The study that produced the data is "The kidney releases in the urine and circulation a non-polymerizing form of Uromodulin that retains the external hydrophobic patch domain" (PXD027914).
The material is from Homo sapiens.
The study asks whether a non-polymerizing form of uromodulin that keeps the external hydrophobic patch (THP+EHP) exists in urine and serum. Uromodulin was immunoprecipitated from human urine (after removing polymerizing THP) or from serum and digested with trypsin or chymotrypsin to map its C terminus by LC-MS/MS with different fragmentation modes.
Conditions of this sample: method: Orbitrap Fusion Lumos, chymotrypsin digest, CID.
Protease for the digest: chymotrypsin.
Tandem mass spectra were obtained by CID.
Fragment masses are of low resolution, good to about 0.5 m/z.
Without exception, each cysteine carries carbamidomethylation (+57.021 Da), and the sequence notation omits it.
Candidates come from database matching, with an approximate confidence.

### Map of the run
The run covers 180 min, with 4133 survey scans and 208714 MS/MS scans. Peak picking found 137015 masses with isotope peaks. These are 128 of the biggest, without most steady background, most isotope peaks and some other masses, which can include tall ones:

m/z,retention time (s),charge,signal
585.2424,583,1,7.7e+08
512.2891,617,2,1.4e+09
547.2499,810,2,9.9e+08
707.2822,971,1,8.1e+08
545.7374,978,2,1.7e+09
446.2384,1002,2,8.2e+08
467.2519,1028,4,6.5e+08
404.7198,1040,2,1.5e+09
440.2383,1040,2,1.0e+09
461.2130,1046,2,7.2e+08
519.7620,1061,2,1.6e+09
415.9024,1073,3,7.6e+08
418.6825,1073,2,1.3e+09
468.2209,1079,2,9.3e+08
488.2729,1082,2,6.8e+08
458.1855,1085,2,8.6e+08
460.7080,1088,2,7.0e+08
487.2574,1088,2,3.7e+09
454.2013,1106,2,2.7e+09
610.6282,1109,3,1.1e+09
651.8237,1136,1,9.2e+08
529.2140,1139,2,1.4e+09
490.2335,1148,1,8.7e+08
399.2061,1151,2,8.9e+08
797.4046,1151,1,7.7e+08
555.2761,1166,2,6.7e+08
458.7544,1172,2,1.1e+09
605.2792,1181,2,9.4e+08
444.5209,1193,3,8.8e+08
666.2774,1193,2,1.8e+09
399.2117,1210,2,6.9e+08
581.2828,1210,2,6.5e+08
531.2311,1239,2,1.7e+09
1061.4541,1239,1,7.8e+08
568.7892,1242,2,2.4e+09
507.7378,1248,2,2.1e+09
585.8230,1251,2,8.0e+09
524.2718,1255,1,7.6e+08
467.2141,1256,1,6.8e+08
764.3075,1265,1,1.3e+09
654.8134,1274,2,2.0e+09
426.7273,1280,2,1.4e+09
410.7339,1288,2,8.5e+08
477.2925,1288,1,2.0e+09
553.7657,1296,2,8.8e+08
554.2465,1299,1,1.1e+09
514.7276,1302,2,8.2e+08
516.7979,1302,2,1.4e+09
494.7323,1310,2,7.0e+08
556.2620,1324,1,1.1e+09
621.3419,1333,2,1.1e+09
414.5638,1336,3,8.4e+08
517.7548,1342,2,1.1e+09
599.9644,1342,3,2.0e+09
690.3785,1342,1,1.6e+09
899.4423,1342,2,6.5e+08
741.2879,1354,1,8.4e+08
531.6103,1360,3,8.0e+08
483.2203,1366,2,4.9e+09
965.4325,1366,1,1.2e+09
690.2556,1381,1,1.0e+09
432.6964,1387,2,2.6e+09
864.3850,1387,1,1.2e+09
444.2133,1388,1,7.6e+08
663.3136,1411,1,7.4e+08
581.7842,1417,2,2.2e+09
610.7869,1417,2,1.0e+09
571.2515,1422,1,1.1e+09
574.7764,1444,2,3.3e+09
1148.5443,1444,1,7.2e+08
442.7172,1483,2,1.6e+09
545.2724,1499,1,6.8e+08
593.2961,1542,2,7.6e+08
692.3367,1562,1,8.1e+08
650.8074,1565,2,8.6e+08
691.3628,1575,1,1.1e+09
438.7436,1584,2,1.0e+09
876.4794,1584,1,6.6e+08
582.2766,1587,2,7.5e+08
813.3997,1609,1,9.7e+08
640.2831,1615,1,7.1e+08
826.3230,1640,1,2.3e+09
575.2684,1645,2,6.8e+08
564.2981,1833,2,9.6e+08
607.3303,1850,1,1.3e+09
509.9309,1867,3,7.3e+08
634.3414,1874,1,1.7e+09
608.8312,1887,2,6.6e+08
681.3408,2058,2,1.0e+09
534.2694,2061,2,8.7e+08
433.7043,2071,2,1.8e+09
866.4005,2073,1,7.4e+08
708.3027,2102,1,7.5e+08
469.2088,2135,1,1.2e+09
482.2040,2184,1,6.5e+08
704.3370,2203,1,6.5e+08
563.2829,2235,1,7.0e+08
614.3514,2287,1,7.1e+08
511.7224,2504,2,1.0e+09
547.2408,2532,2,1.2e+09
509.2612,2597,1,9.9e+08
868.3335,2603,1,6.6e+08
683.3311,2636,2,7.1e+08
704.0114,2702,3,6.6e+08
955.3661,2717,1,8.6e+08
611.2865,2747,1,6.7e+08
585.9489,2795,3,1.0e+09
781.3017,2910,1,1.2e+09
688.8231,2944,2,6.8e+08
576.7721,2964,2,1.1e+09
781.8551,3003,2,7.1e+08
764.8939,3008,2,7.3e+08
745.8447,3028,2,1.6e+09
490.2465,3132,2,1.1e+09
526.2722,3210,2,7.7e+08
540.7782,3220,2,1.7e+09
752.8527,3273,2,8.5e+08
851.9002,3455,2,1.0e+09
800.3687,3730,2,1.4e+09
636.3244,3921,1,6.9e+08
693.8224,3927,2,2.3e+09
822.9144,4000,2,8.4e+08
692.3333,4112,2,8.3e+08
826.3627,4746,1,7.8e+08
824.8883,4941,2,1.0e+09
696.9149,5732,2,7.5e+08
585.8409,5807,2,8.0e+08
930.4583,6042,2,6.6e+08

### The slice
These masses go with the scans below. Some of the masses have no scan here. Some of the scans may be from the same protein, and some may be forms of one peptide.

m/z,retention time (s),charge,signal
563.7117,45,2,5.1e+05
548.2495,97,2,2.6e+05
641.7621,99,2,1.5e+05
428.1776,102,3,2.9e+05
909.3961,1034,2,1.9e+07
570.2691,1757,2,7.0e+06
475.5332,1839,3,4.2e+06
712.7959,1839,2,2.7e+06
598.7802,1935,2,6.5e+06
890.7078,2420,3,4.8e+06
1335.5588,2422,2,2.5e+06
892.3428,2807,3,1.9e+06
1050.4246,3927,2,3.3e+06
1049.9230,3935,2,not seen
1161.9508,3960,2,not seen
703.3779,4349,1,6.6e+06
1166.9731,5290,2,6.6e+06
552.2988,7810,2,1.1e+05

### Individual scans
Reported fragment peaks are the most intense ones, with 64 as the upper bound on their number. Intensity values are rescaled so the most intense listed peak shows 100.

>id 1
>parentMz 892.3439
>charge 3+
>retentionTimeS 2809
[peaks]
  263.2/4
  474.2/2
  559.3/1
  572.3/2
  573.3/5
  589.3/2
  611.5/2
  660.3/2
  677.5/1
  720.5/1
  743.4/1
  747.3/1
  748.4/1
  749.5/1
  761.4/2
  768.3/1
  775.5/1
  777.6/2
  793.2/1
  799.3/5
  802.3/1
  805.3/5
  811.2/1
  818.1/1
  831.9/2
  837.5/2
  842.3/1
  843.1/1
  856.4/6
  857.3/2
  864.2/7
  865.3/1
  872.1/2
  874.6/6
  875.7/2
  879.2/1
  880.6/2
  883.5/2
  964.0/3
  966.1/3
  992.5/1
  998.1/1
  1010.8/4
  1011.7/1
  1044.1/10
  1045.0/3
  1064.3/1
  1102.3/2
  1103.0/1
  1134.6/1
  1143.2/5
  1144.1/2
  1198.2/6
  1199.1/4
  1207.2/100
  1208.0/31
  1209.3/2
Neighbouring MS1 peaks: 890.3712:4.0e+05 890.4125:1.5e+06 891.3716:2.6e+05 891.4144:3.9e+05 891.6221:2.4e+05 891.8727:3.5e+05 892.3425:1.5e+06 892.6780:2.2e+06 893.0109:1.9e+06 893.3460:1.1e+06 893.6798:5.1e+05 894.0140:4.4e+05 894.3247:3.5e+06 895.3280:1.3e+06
Peptide matches:
1. LCDRDNDCGDMSDEKDCPTQPF (prob. 99%)
From: Low-density lipoprotein receptor-related protein 2 (LRP2, P98164)
Peak identities: 263.2 (y2), 589.3 (y5), 864.2 (y7), 865.3 (y7 iso1), 964.0 (b16 2+), 1044.1 (b17 2+), 1143.2 (b19 2+), 1198.2 (b20-H2O 2+), 1207.2 (b20 2+)

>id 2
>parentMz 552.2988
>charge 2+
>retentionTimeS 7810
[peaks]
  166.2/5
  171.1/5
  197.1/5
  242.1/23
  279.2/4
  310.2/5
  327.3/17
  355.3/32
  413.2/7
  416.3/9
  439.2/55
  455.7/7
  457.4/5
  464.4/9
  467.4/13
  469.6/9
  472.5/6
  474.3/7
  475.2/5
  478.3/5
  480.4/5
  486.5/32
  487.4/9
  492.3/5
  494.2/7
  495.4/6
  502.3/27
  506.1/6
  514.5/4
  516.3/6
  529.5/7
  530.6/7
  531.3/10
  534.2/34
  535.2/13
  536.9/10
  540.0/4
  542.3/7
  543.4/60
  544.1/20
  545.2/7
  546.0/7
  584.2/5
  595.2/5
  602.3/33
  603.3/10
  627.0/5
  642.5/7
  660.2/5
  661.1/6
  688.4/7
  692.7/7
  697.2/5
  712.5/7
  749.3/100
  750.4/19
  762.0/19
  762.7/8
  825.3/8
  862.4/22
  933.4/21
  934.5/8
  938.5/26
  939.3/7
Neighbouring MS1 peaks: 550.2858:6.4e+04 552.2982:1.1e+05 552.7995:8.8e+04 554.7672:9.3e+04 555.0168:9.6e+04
Peptide matches:
1. GLAIFGEHLF (prob. 99%)
From: Low-density lipoprotein receptor-related protein 2 (LRP2, P98164)
Peak identities: 166.2 (y1), 171.1 (b2), 242.1 (b3), 279.2 (y2), 327.3 (a4), 355.3 (b4), 416.3 (y3), 467.4 (y8 2+), 474.3 (a5), 502.3 (b5), 531.3 (a6), 543.4 (prec-H2O 2+), 545.2 (y4), 584.2 (y5-H2O), 602.3 (y5), 603.3 (y5 iso1), 688.4 (b7), 749.3 (y6), 750.4 (y6 iso1), 825.3 (b8), 862.4 (y7), 933.4 (y8), 934.5 (y8 iso1), 938.5 (b9), 939.3 (b9 iso1)

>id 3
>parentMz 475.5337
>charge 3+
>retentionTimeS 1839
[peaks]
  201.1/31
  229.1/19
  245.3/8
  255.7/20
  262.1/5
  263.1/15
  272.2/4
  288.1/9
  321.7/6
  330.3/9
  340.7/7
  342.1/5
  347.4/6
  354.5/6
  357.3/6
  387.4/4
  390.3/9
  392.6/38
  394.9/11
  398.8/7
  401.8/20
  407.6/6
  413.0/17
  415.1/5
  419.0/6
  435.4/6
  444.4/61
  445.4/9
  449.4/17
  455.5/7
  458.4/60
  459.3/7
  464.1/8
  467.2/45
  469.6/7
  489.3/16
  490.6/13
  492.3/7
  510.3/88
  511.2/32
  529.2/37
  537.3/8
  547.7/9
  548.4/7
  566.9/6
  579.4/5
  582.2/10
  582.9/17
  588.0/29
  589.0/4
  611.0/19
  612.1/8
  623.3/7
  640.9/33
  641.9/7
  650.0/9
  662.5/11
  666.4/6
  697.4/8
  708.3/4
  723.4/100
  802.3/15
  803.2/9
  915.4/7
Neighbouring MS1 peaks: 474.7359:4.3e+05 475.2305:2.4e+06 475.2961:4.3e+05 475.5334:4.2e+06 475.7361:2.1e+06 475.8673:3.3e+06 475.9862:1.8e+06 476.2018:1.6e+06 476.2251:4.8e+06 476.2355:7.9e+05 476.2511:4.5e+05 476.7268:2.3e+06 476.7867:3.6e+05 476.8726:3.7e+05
Peptide matches:
1. TCGHGECIPAHW (prob. 99%)
From: Low-density lipoprotein receptor-related protein 2 (LRP2, P98164)
Peak identities: 255.7 (y4 2+), 262.1 (b2), 321.7 (b6 2+), 342.1 (y2), 392.6 (y6 2+), 401.8 (b7 2+), 413.0 (y3), 449.4 (b8-H2O 2+), 458.4 (b8 2+), 492.3 (y4-H2O), 510.3 (y4), 511.2 (y4 iso1), 582.2 (y10 2+), 611.0 (b11 2+), 623.3 (y5), 662.5 (y11 2+), 802.3 (b7), 803.2 (b7 iso1), 915.4 (b8)

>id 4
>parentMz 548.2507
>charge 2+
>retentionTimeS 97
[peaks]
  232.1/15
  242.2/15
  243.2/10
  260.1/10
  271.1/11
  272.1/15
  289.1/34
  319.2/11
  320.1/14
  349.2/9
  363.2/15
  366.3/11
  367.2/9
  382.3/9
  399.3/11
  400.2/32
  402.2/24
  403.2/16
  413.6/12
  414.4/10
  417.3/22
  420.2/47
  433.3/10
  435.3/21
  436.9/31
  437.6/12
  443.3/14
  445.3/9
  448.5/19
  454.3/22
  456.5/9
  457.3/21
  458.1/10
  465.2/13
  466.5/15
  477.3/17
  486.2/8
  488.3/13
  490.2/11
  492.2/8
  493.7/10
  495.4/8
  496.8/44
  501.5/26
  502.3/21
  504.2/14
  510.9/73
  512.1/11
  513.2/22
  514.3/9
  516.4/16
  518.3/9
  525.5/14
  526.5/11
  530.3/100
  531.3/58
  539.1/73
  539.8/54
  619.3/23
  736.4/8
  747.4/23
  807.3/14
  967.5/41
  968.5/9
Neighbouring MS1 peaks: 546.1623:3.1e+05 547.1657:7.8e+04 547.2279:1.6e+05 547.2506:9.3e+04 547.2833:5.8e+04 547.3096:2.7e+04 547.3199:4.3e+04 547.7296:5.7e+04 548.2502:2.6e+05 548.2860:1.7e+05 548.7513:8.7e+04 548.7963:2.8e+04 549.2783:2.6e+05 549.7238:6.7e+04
Peptide matches:
1. KCASGDKCIG (prob. 99%)
From: Low-density lipoprotein receptor-related protein 2 (LRP2, P98164)
Peak identities: 271.1 (b2-H2O), 272.1 (b2-NH3), 289.1 (b2), 349.2 (y3), 477.3 (y4), 486.2 (b5-H2O), 504.2 (b5), 510.9 (b9 2+), 539.1 (prec-H2O 2+), 619.3 (b6), 736.4 (y7), 747.4 (b7), 807.3 (y8), 967.5 (y9), 968.5 (y9 iso1)

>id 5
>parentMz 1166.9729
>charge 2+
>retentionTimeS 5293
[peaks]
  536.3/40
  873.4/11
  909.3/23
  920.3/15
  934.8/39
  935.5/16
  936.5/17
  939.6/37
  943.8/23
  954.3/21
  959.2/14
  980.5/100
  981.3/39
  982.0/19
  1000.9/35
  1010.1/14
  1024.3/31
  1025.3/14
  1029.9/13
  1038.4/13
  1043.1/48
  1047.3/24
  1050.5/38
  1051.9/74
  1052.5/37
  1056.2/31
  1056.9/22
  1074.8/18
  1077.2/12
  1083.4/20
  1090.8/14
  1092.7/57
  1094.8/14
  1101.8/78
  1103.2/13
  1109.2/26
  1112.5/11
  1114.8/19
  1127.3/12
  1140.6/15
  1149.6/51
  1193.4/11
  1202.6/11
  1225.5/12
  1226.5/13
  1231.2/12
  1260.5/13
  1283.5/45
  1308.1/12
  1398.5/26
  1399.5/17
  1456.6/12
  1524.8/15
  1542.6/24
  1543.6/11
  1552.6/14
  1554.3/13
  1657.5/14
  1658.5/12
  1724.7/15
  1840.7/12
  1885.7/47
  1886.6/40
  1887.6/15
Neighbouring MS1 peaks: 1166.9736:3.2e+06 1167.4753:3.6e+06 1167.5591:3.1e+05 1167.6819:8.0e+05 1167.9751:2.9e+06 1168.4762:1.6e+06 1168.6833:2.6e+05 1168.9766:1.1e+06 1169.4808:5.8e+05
Peptide matches:
1. SFVCDGDKDCVDGSDEVGCVL (prob. 99%)
From: Low-density lipoprotein receptor-related protein 2 (LRP2, P98164)
Peak identities: 909.3 (b8), 920.3 (y17 2+), 935.5 (y9), 1024.3 (b9), 1025.3 (b9 iso1), 1050.5 (y10), 1051.9 (b19 2+), 1149.6 (y11), 1283.5 (b11), 1398.5 (b12), 1399.5 (b12 iso1), 1542.6 (b14), 1543.6 (b14 iso1), 1552.6 (y14), 1657.5 (b15), 1658.5 (b15 iso1), 1724.7 (y16), 1885.7 (b17), 1886.6 (b17 iso1)

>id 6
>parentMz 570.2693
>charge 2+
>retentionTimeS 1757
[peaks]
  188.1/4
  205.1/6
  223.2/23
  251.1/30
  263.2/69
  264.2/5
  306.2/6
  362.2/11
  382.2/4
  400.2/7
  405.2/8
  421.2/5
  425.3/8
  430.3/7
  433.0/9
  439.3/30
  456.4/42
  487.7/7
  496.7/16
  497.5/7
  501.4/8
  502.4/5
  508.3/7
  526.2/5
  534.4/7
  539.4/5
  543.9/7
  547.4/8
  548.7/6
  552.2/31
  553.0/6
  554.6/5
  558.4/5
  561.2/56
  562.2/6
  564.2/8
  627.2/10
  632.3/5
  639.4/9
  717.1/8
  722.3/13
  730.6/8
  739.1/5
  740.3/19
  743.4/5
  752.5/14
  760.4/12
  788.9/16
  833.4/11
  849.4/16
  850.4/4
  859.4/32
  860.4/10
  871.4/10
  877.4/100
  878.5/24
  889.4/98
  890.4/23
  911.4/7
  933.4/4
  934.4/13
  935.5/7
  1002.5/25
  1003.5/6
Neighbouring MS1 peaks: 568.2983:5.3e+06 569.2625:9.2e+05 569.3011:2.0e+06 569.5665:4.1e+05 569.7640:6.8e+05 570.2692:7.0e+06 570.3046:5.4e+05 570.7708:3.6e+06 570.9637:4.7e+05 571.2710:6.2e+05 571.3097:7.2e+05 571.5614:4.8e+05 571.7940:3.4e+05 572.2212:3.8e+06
Peptide matches:
1. HIEQMTHPF (prob. 99%)
From: Low-density lipoprotein receptor-related protein 2 (LRP2, P98164)
Peak identities: 223.2 (a2), 251.1 (b2), 263.2 (y2), 362.2 (b3-H2O), 382.2 (y3-H2O), 400.2 (y3), 439.3 (b7 2+), 501.4 (y4), 508.3 (b4), 561.2 (prec-H2O 2+), 632.3 (y5), 639.4 (b5), 722.3 (b6-H2O), 740.3 (b6), 760.4 (y6), 849.4 (a7), 859.4 (b7-H2O), 871.4 (y7-H2O), 877.4 (b7), 878.5 (b7 iso1), 889.4 (y7), 890.4 (y7 iso1), 1002.5 (y8), 1003.5 (y8 iso1)

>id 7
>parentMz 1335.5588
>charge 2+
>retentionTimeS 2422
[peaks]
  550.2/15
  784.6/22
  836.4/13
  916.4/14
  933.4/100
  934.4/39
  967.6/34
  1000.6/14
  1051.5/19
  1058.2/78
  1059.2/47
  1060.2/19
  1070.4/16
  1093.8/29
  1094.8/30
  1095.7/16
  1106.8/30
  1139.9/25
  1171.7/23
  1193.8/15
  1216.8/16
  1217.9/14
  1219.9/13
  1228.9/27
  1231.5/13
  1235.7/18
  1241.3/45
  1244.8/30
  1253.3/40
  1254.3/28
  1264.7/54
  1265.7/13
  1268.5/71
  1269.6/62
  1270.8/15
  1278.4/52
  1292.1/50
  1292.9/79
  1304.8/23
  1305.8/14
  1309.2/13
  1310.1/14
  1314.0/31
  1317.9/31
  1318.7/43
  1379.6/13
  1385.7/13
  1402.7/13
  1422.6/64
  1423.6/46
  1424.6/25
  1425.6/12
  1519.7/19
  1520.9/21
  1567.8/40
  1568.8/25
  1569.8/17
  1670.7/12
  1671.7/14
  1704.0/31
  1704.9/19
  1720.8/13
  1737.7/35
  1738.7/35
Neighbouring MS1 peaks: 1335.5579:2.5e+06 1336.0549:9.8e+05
Peptide matches:
1. DVNIQTGSNACNQPTHPNGDCSHF (prob. 90%)
From: Low-density lipoprotein receptor-related protein 2 (LRP2, P98164)
Peak identities: 550.2 (y4), 836.4 (y7), 916.4 (y8-NH3), 933.4 (y8), 934.4 (y8 iso1), 1000.6 (b10), 1070.4 (y9), 1171.7 (y21 2+ or y10), 1253.3 (b23 2+), 1268.5 (y11), 1269.6 (y11 iso1), 1278.4 (y23 2+), 1379.6 (y12-NH3), 1385.7 (b13-NH3), 1402.7 (b13), 1670.7 (y14), 1671.7 (y14 iso1), 1720.8 (b16-NH3), 1737.7 (b16), 1738.7 (b16 iso1)

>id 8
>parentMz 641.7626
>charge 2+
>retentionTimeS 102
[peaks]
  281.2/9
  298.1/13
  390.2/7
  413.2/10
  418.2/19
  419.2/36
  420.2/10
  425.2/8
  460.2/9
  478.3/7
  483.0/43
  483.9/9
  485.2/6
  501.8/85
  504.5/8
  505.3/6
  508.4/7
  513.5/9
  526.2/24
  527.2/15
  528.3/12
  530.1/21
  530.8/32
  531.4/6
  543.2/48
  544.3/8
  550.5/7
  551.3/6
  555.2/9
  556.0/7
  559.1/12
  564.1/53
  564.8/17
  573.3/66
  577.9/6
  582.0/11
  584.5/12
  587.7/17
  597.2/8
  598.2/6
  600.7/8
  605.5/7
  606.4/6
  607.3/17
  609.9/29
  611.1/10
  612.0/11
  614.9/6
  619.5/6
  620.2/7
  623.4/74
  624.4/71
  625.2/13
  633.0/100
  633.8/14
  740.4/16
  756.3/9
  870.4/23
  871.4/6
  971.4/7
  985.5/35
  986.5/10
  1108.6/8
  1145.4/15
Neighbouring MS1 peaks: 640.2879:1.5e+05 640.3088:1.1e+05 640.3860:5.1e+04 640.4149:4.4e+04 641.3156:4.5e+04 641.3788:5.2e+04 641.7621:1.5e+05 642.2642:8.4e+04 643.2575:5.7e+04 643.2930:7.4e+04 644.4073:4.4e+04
Peptide matches:
1. HCDNGNCIHR (prob. 99%)
From: Low-density lipoprotein receptor-related protein 2 (LRP2, P98164)
Peak identities: 298.1 (b2), 413.2 (b3), 425.2 (y3), 527.2 (b4), 573.3 (y9 2+), 633.0 (prec-H2O 2+), 756.3 (y6), 870.4 (y7), 871.4 (y7 iso1), 971.4 (b8), 985.5 (y8), 986.5 (y8 iso1), 1108.6 (b9), 1145.4 (y9)

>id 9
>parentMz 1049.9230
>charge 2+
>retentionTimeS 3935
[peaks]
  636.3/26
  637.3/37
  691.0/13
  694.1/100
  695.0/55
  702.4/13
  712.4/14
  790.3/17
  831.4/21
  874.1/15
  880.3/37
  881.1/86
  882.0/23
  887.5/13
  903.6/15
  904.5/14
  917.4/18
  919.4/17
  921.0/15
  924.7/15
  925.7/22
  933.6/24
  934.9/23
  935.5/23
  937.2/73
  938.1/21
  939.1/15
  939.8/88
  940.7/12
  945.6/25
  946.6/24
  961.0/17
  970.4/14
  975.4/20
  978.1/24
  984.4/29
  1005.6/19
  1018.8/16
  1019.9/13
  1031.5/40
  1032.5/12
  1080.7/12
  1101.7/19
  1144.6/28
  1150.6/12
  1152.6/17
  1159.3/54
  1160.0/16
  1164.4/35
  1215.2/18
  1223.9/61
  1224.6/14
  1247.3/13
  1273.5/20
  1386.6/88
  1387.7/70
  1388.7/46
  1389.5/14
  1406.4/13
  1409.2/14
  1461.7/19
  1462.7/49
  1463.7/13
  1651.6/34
Compared with scan 5, this peptide measures about 234.10 Da lighter. Shared peaks include scan 5's y9. Moved by the same mass: scan 5's b9 to 790.3 (b7 here), b12 to 1164.4 (b10 here), b17 to 1651.6 (b15 here).
Peptide matches:
1. VCDGDKDCVDGSDEVGCVL (prob. 90%)
From: Low-density lipoprotein receptor-related protein 2 (LRP2, P98164)
Peak identities: 712.4 (b13 2+), 790.3 (b7), 917.4 (y9-H2O), 935.5 (y9), 1164.4 (b10), 1651.6 (b15)

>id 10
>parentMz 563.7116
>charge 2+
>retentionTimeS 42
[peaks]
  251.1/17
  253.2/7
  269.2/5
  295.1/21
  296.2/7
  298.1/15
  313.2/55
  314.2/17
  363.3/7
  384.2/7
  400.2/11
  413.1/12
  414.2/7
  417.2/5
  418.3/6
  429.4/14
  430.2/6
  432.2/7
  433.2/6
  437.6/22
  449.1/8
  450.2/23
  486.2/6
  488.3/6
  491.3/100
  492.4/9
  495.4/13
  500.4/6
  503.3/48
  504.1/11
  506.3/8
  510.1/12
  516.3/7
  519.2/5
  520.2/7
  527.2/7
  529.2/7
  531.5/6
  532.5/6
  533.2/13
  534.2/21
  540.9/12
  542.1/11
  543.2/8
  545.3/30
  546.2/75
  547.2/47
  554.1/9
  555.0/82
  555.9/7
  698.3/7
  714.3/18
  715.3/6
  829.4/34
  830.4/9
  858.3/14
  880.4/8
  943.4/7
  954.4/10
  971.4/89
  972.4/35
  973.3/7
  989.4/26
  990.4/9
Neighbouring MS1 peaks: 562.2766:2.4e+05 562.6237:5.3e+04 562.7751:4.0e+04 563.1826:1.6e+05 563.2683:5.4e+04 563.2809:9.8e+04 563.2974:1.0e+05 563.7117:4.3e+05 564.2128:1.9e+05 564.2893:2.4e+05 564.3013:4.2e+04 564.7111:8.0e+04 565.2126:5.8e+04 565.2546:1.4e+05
Against scan 8, the neutral mass is about 156.10 Da lighter. Shared peaks include that scan's b2, b3, b4 and b8. Shifted by that mass, divided by the ion's charge: scan 8's y3 to 269.2 (y2 here), y7 to 714.3 (y6 here), y8 to 829.4 (y7 here), y9 to 989.4 (y8 here), y9 2+ to 495.4 (y8 2+ here).
Peptide matches:
1. HCDNGNCIH (prob. 99%)
From: Low-density lipoprotein receptor-related protein 2 (LRP2, P98164)
Peak identities: 269.2 (y2), 298.1 (b2), 413.1 (b3), 495.4 (y8 2+), 510.1 (b4-NH3), 527.2 (b4), 555.0 (prec-H2O 2+), 698.3 (b6), 714.3 (y6), 715.3 (y6 iso1), 829.4 (y7), 830.4 (y7 iso1), 858.3 (b7), 943.4 (a8), 954.4 (b8-NH3), 971.4 (b8), 972.4 (b8 iso1), 989.4 (y8), 990.4 (y8 iso1)

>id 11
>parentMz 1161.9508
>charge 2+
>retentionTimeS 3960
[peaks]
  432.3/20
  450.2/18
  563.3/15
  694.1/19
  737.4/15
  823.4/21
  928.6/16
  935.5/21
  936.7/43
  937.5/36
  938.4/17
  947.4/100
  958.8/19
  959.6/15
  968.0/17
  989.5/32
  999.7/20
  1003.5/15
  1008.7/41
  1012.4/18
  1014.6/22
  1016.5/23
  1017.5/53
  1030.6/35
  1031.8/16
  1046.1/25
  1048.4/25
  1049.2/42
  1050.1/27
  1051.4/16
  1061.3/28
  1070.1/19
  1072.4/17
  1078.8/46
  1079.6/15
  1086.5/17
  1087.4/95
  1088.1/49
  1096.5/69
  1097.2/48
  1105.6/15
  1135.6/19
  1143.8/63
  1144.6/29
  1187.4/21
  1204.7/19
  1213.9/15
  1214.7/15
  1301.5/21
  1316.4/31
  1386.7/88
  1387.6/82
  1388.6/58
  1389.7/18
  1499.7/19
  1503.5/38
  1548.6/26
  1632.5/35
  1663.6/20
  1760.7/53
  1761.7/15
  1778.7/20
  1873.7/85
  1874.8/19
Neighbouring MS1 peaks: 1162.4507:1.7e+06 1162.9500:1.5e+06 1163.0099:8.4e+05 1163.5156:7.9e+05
Peptide matches:
1. LCDGVDDCHDNSDEQLCGTL (prob. 99%)
From: Low-density lipoprotein receptor-related protein 2 (LRP2, P98164)
Peak identities: 432.3 (y4-H2O), 450.2 (y4), 563.3 (y5), 823.4 (y14-H2O 2+), 935.5 (y8 or b8), 968.0 (y17 2+), 1016.5 (y18-H2O 2+), 1017.5 (b17 2+), 1046.1 (b18 2+), 1072.4 (b9), 1096.5 (b19 2+ or y19-H2O 2+), 1105.6 (y19 2+), 1187.4 (b10), 1301.5 (b11), 1388.6 (y12), 1389.7 (y12 iso1), 1503.5 (b13), 1548.6 (y13), 1632.5 (b14), 1663.6 (y14), 1760.7 (b15), 1761.7 (b15 iso1), 1778.7 (y15), 1873.7 (b16), 1874.8 (b16 iso1)

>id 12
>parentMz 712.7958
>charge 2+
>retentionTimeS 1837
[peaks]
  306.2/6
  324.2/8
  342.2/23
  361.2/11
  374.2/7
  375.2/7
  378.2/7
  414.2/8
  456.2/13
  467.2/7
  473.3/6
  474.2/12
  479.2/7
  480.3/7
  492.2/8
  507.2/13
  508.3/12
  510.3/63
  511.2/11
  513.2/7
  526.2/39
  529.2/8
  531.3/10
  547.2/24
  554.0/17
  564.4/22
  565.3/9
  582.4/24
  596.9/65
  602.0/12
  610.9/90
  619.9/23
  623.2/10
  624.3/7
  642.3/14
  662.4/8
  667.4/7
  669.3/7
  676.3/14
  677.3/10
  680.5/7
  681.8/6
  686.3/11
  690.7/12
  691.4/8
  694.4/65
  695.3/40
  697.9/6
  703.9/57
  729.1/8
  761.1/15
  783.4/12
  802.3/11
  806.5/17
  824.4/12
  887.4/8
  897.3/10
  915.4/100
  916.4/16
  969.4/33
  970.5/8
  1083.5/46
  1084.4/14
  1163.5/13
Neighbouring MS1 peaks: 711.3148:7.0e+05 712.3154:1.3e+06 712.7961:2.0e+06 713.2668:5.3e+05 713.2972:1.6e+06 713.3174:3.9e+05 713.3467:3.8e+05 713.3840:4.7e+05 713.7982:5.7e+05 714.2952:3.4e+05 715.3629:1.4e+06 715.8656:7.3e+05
The same neutral mass as scan 3, in a different charge state and at about the same time. The peaks in common include scan 3's b7, b8, b11 2+, y2, y4, y5, y10 2+ and y11 2+.
Peptide matches:
1. TCGHGECIPAHW (prob. 99%)
From: Low-density lipoprotein receptor-related protein 2 (LRP2, P98164)
Peak identities: 324.2 (y2-H2O), 342.2 (y2), 456.2 (b4), 492.2 (y4-H2O), 510.3 (y4), 511.2 (y4 iso1), 513.2 (b5), 554.0 (y9 2+), 582.4 (y10 2+), 610.9 (b11 2+), 623.2 (y5), 642.3 (b6), 662.4 (y11 2+), 703.9 (prec-H2O 2+), 783.4 (y6), 802.3 (b7), 887.4 (a8), 897.3 (b8-H2O), 915.4 (b8), 916.4 (b8 iso1), 969.4 (y8), 970.5 (y8 iso1), 1083.5 (b10), 1084.4 (b10 iso1), 1163.5 (y10)

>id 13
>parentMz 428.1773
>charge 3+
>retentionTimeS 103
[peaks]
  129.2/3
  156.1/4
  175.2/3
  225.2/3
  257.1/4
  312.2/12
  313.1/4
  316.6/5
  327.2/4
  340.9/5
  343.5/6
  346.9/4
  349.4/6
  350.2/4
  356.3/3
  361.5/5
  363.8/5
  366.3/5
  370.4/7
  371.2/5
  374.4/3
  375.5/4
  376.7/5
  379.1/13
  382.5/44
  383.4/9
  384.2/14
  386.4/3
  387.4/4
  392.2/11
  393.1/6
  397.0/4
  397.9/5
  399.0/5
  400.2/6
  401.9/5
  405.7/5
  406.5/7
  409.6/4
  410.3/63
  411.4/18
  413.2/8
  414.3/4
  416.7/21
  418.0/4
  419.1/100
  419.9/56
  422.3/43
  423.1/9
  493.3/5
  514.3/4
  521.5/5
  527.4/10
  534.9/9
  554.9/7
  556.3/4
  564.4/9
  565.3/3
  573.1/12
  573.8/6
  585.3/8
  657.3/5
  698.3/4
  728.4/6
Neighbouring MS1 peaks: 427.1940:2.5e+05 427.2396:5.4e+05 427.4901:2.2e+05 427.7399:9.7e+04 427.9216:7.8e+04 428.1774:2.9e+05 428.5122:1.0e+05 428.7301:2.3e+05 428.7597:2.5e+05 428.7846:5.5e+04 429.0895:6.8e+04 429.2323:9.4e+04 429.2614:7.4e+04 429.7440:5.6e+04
Same neutral mass as scan 8, in a different charge state and at about the same time. Shared peaks include scan 8's b3, b4 and y9 2+.
Peptide matches:
1. HCDNGNCIHR (prob. 99%)
From: Low-density lipoprotein receptor-related protein 2 (LRP2, P98164)
Peak identities: 175.2 (y1), 312.2 (y2), 379.1 (y6 2+), 382.5 (y9 3+), 413.2 (b3), 422.3 (prec-H2O 3+), 527.4 (b4), 564.4 (y9-H2O 2+), 573.1 (y9 2+), 585.3 (y4), 698.3 (b6)

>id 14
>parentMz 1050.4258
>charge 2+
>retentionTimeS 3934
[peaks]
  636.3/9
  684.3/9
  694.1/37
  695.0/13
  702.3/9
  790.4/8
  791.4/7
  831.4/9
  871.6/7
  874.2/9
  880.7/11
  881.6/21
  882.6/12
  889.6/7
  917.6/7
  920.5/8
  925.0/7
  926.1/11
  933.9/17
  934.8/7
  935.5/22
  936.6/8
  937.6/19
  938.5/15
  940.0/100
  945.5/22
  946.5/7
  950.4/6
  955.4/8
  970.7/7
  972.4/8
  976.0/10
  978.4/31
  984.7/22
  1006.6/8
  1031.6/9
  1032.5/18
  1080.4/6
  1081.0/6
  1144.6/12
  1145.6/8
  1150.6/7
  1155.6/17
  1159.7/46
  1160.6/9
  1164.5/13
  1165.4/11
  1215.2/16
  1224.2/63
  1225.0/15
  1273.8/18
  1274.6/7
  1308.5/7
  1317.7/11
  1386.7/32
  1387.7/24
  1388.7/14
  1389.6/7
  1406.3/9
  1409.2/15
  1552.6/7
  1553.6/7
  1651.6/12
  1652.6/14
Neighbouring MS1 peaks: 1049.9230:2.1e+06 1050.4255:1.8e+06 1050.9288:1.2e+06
Peptide matches:
1. VCDGDKDCVDGSDEVGCVL via the M+1 peak (prob. 90%)
From: Low-density lipoprotein receptor-related protein 2 (LRP2, P98164)
Peak identities: 790.4 (b7), 920.5 (y17 2+), 935.5 (y9), 936.6 (y9 iso1), 950.4 (b8), 1032.5 (y10-H2O or b9-NH3), 1164.5 (b10), 1165.4 (b10 iso1), 1308.5 (b12), 1651.6 (b15), 1652.6 (b15 iso1)

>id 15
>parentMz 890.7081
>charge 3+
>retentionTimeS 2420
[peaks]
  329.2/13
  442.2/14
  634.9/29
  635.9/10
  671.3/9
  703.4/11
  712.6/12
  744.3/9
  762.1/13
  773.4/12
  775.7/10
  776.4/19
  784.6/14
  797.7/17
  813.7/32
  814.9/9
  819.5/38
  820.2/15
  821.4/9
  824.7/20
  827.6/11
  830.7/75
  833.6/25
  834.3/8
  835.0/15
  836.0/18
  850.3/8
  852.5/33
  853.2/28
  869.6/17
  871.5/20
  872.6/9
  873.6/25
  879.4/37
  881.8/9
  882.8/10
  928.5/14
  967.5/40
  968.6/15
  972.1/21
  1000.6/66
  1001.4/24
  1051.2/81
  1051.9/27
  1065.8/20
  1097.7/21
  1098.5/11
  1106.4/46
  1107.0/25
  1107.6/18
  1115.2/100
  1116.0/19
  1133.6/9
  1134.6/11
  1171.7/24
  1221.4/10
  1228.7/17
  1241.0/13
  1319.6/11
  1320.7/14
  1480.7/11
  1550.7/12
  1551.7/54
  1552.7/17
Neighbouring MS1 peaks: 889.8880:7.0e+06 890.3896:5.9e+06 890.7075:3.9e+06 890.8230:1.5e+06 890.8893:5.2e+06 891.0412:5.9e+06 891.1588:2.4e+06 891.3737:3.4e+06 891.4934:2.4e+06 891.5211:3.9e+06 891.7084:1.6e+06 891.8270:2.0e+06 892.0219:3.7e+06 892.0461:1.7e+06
Peptide matches:
1. DVNIQTGSNACNQPTHPNGDCSHF (prob. 99%)
From: Low-density lipoprotein receptor-related protein 2 (LRP2, P98164)
Peak identities: 329.2 (b3), 442.2 (b4), 634.9 (y11 2+), 671.3 (b6), 819.5 (y22 3+), 852.5 (y23 3+), 869.6 (b16 2+), 871.5 (y15 2+), 928.5 (y16 2+), 972.1 (y17 2+), 1000.6 (y18 2+ or b10), 1051.2 (y19 2+), 1115.2 (y20 2+), 1171.7 (y21 2+), 1228.7 (y22 2+)

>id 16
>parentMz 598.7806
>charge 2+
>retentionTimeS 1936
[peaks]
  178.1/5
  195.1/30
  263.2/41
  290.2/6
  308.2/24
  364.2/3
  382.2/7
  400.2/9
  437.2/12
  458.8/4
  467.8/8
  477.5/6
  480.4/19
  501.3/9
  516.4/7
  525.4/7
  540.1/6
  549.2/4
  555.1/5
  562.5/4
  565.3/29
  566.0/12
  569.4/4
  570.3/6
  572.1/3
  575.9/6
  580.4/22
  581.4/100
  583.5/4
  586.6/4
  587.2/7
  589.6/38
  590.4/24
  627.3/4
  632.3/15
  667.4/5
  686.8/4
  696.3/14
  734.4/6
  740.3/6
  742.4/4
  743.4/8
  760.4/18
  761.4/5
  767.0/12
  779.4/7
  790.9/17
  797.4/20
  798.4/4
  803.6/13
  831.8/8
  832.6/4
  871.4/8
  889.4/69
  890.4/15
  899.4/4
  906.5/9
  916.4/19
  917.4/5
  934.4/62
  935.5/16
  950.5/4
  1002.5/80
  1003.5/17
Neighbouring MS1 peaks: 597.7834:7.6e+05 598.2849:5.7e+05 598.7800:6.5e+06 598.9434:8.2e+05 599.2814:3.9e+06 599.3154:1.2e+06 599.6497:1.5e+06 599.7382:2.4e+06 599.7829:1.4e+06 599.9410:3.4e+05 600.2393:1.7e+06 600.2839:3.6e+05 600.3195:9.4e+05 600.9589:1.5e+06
Compared with scan 6, this peptide measures about 57.02 Da heavier. The peaks in common include scan 6's y2, y3, y4, y5, y6, y7 and y8. Shifted by that mass: that scan's b2 to 308.2 (b3 here), b4 to 565.3 (b5 here), b5 to 696.3 (b6 here), b6 to 797.4 (b7 here), b7 to 934.4 (b8 here).
Peptide matches:
1. GHIEQMTHPF (prob. 99%)
From: Low-density lipoprotein receptor-related protein 2 (LRP2, P98164)
Peak identities: 178.1 (b2-NH3), 195.1 (b2), 263.2 (y2), 290.2 (b3-H2O), 308.2 (b3), 382.2 (y3-H2O), 400.2 (y3), 437.2 (b4), 501.3 (y4), 565.3 (b5), 570.3 (y9 2+), 589.6 (prec-H2O 2+), 632.3 (y5), 696.3 (b6), 742.4 (y6-H2O), 743.4 (y6-NH3), 760.4 (y6), 761.4 (y6 iso1), 779.4 (b7-H2O), 797.4 (b7), 798.4 (b7 iso1), 871.4 (y7-H2O), 889.4 (y7), 890.4 (y7 iso1), 906.5 (a8), 916.4 (b8-H2O), 934.4 (b8), 935.5 (b8 iso1), 1002.5 (y8), 1003.5 (y8 iso1)

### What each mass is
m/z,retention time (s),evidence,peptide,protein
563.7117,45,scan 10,HCDNGNCIH,LRP2
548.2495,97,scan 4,KCASGDKCIG,LRP2
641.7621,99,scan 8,HCDNGNCIHR,LRP2
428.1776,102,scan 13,HCDNGNCIHR,LRP2
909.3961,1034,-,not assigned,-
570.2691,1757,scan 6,HIEQMTHPF,LRP2
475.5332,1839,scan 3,TCGHGECIPAHW,LRP2
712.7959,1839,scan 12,TCGHGECIPAHW,LRP2
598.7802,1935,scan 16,GHIEQMTHPF,LRP2
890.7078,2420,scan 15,DVNIQTGSNACNQPTHPNGDCSHF,LRP2
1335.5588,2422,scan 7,DVNIQTGSNACNQPTHPNGDCSHF,LRP2
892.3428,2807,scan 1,LCDRDNDCGDMSDEKDCPTQPF,LRP2
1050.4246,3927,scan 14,VCDGDKDCVDGSDEVGCVL via the M+1 peak,LRP2
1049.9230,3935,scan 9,VCDGDKDCVDGSDEVGCVL,LRP2
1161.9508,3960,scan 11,LCDGVDDCHDNSDEQLCGTL,LRP2
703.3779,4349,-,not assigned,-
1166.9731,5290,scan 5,SFVCDGDKDCVDGSDEVGCVL,LRP2
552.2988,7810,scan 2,GLAIFGEHLF,LRP2

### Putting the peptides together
- Scans 1, 2, 3, 4, 5, 6, 7, 8, 9, 10, 11, 12, 13, 14, 15 and 16: 12 peptides of Low-density lipoprotein receptor-related protein 2 (LRP2, P98164). These scans cover residues 908-927, 964-987, 1044-1063, 1073-1084, 1165-1185, 1193-1202, 1277-1286 and 1289-1310 of its 4655 residues.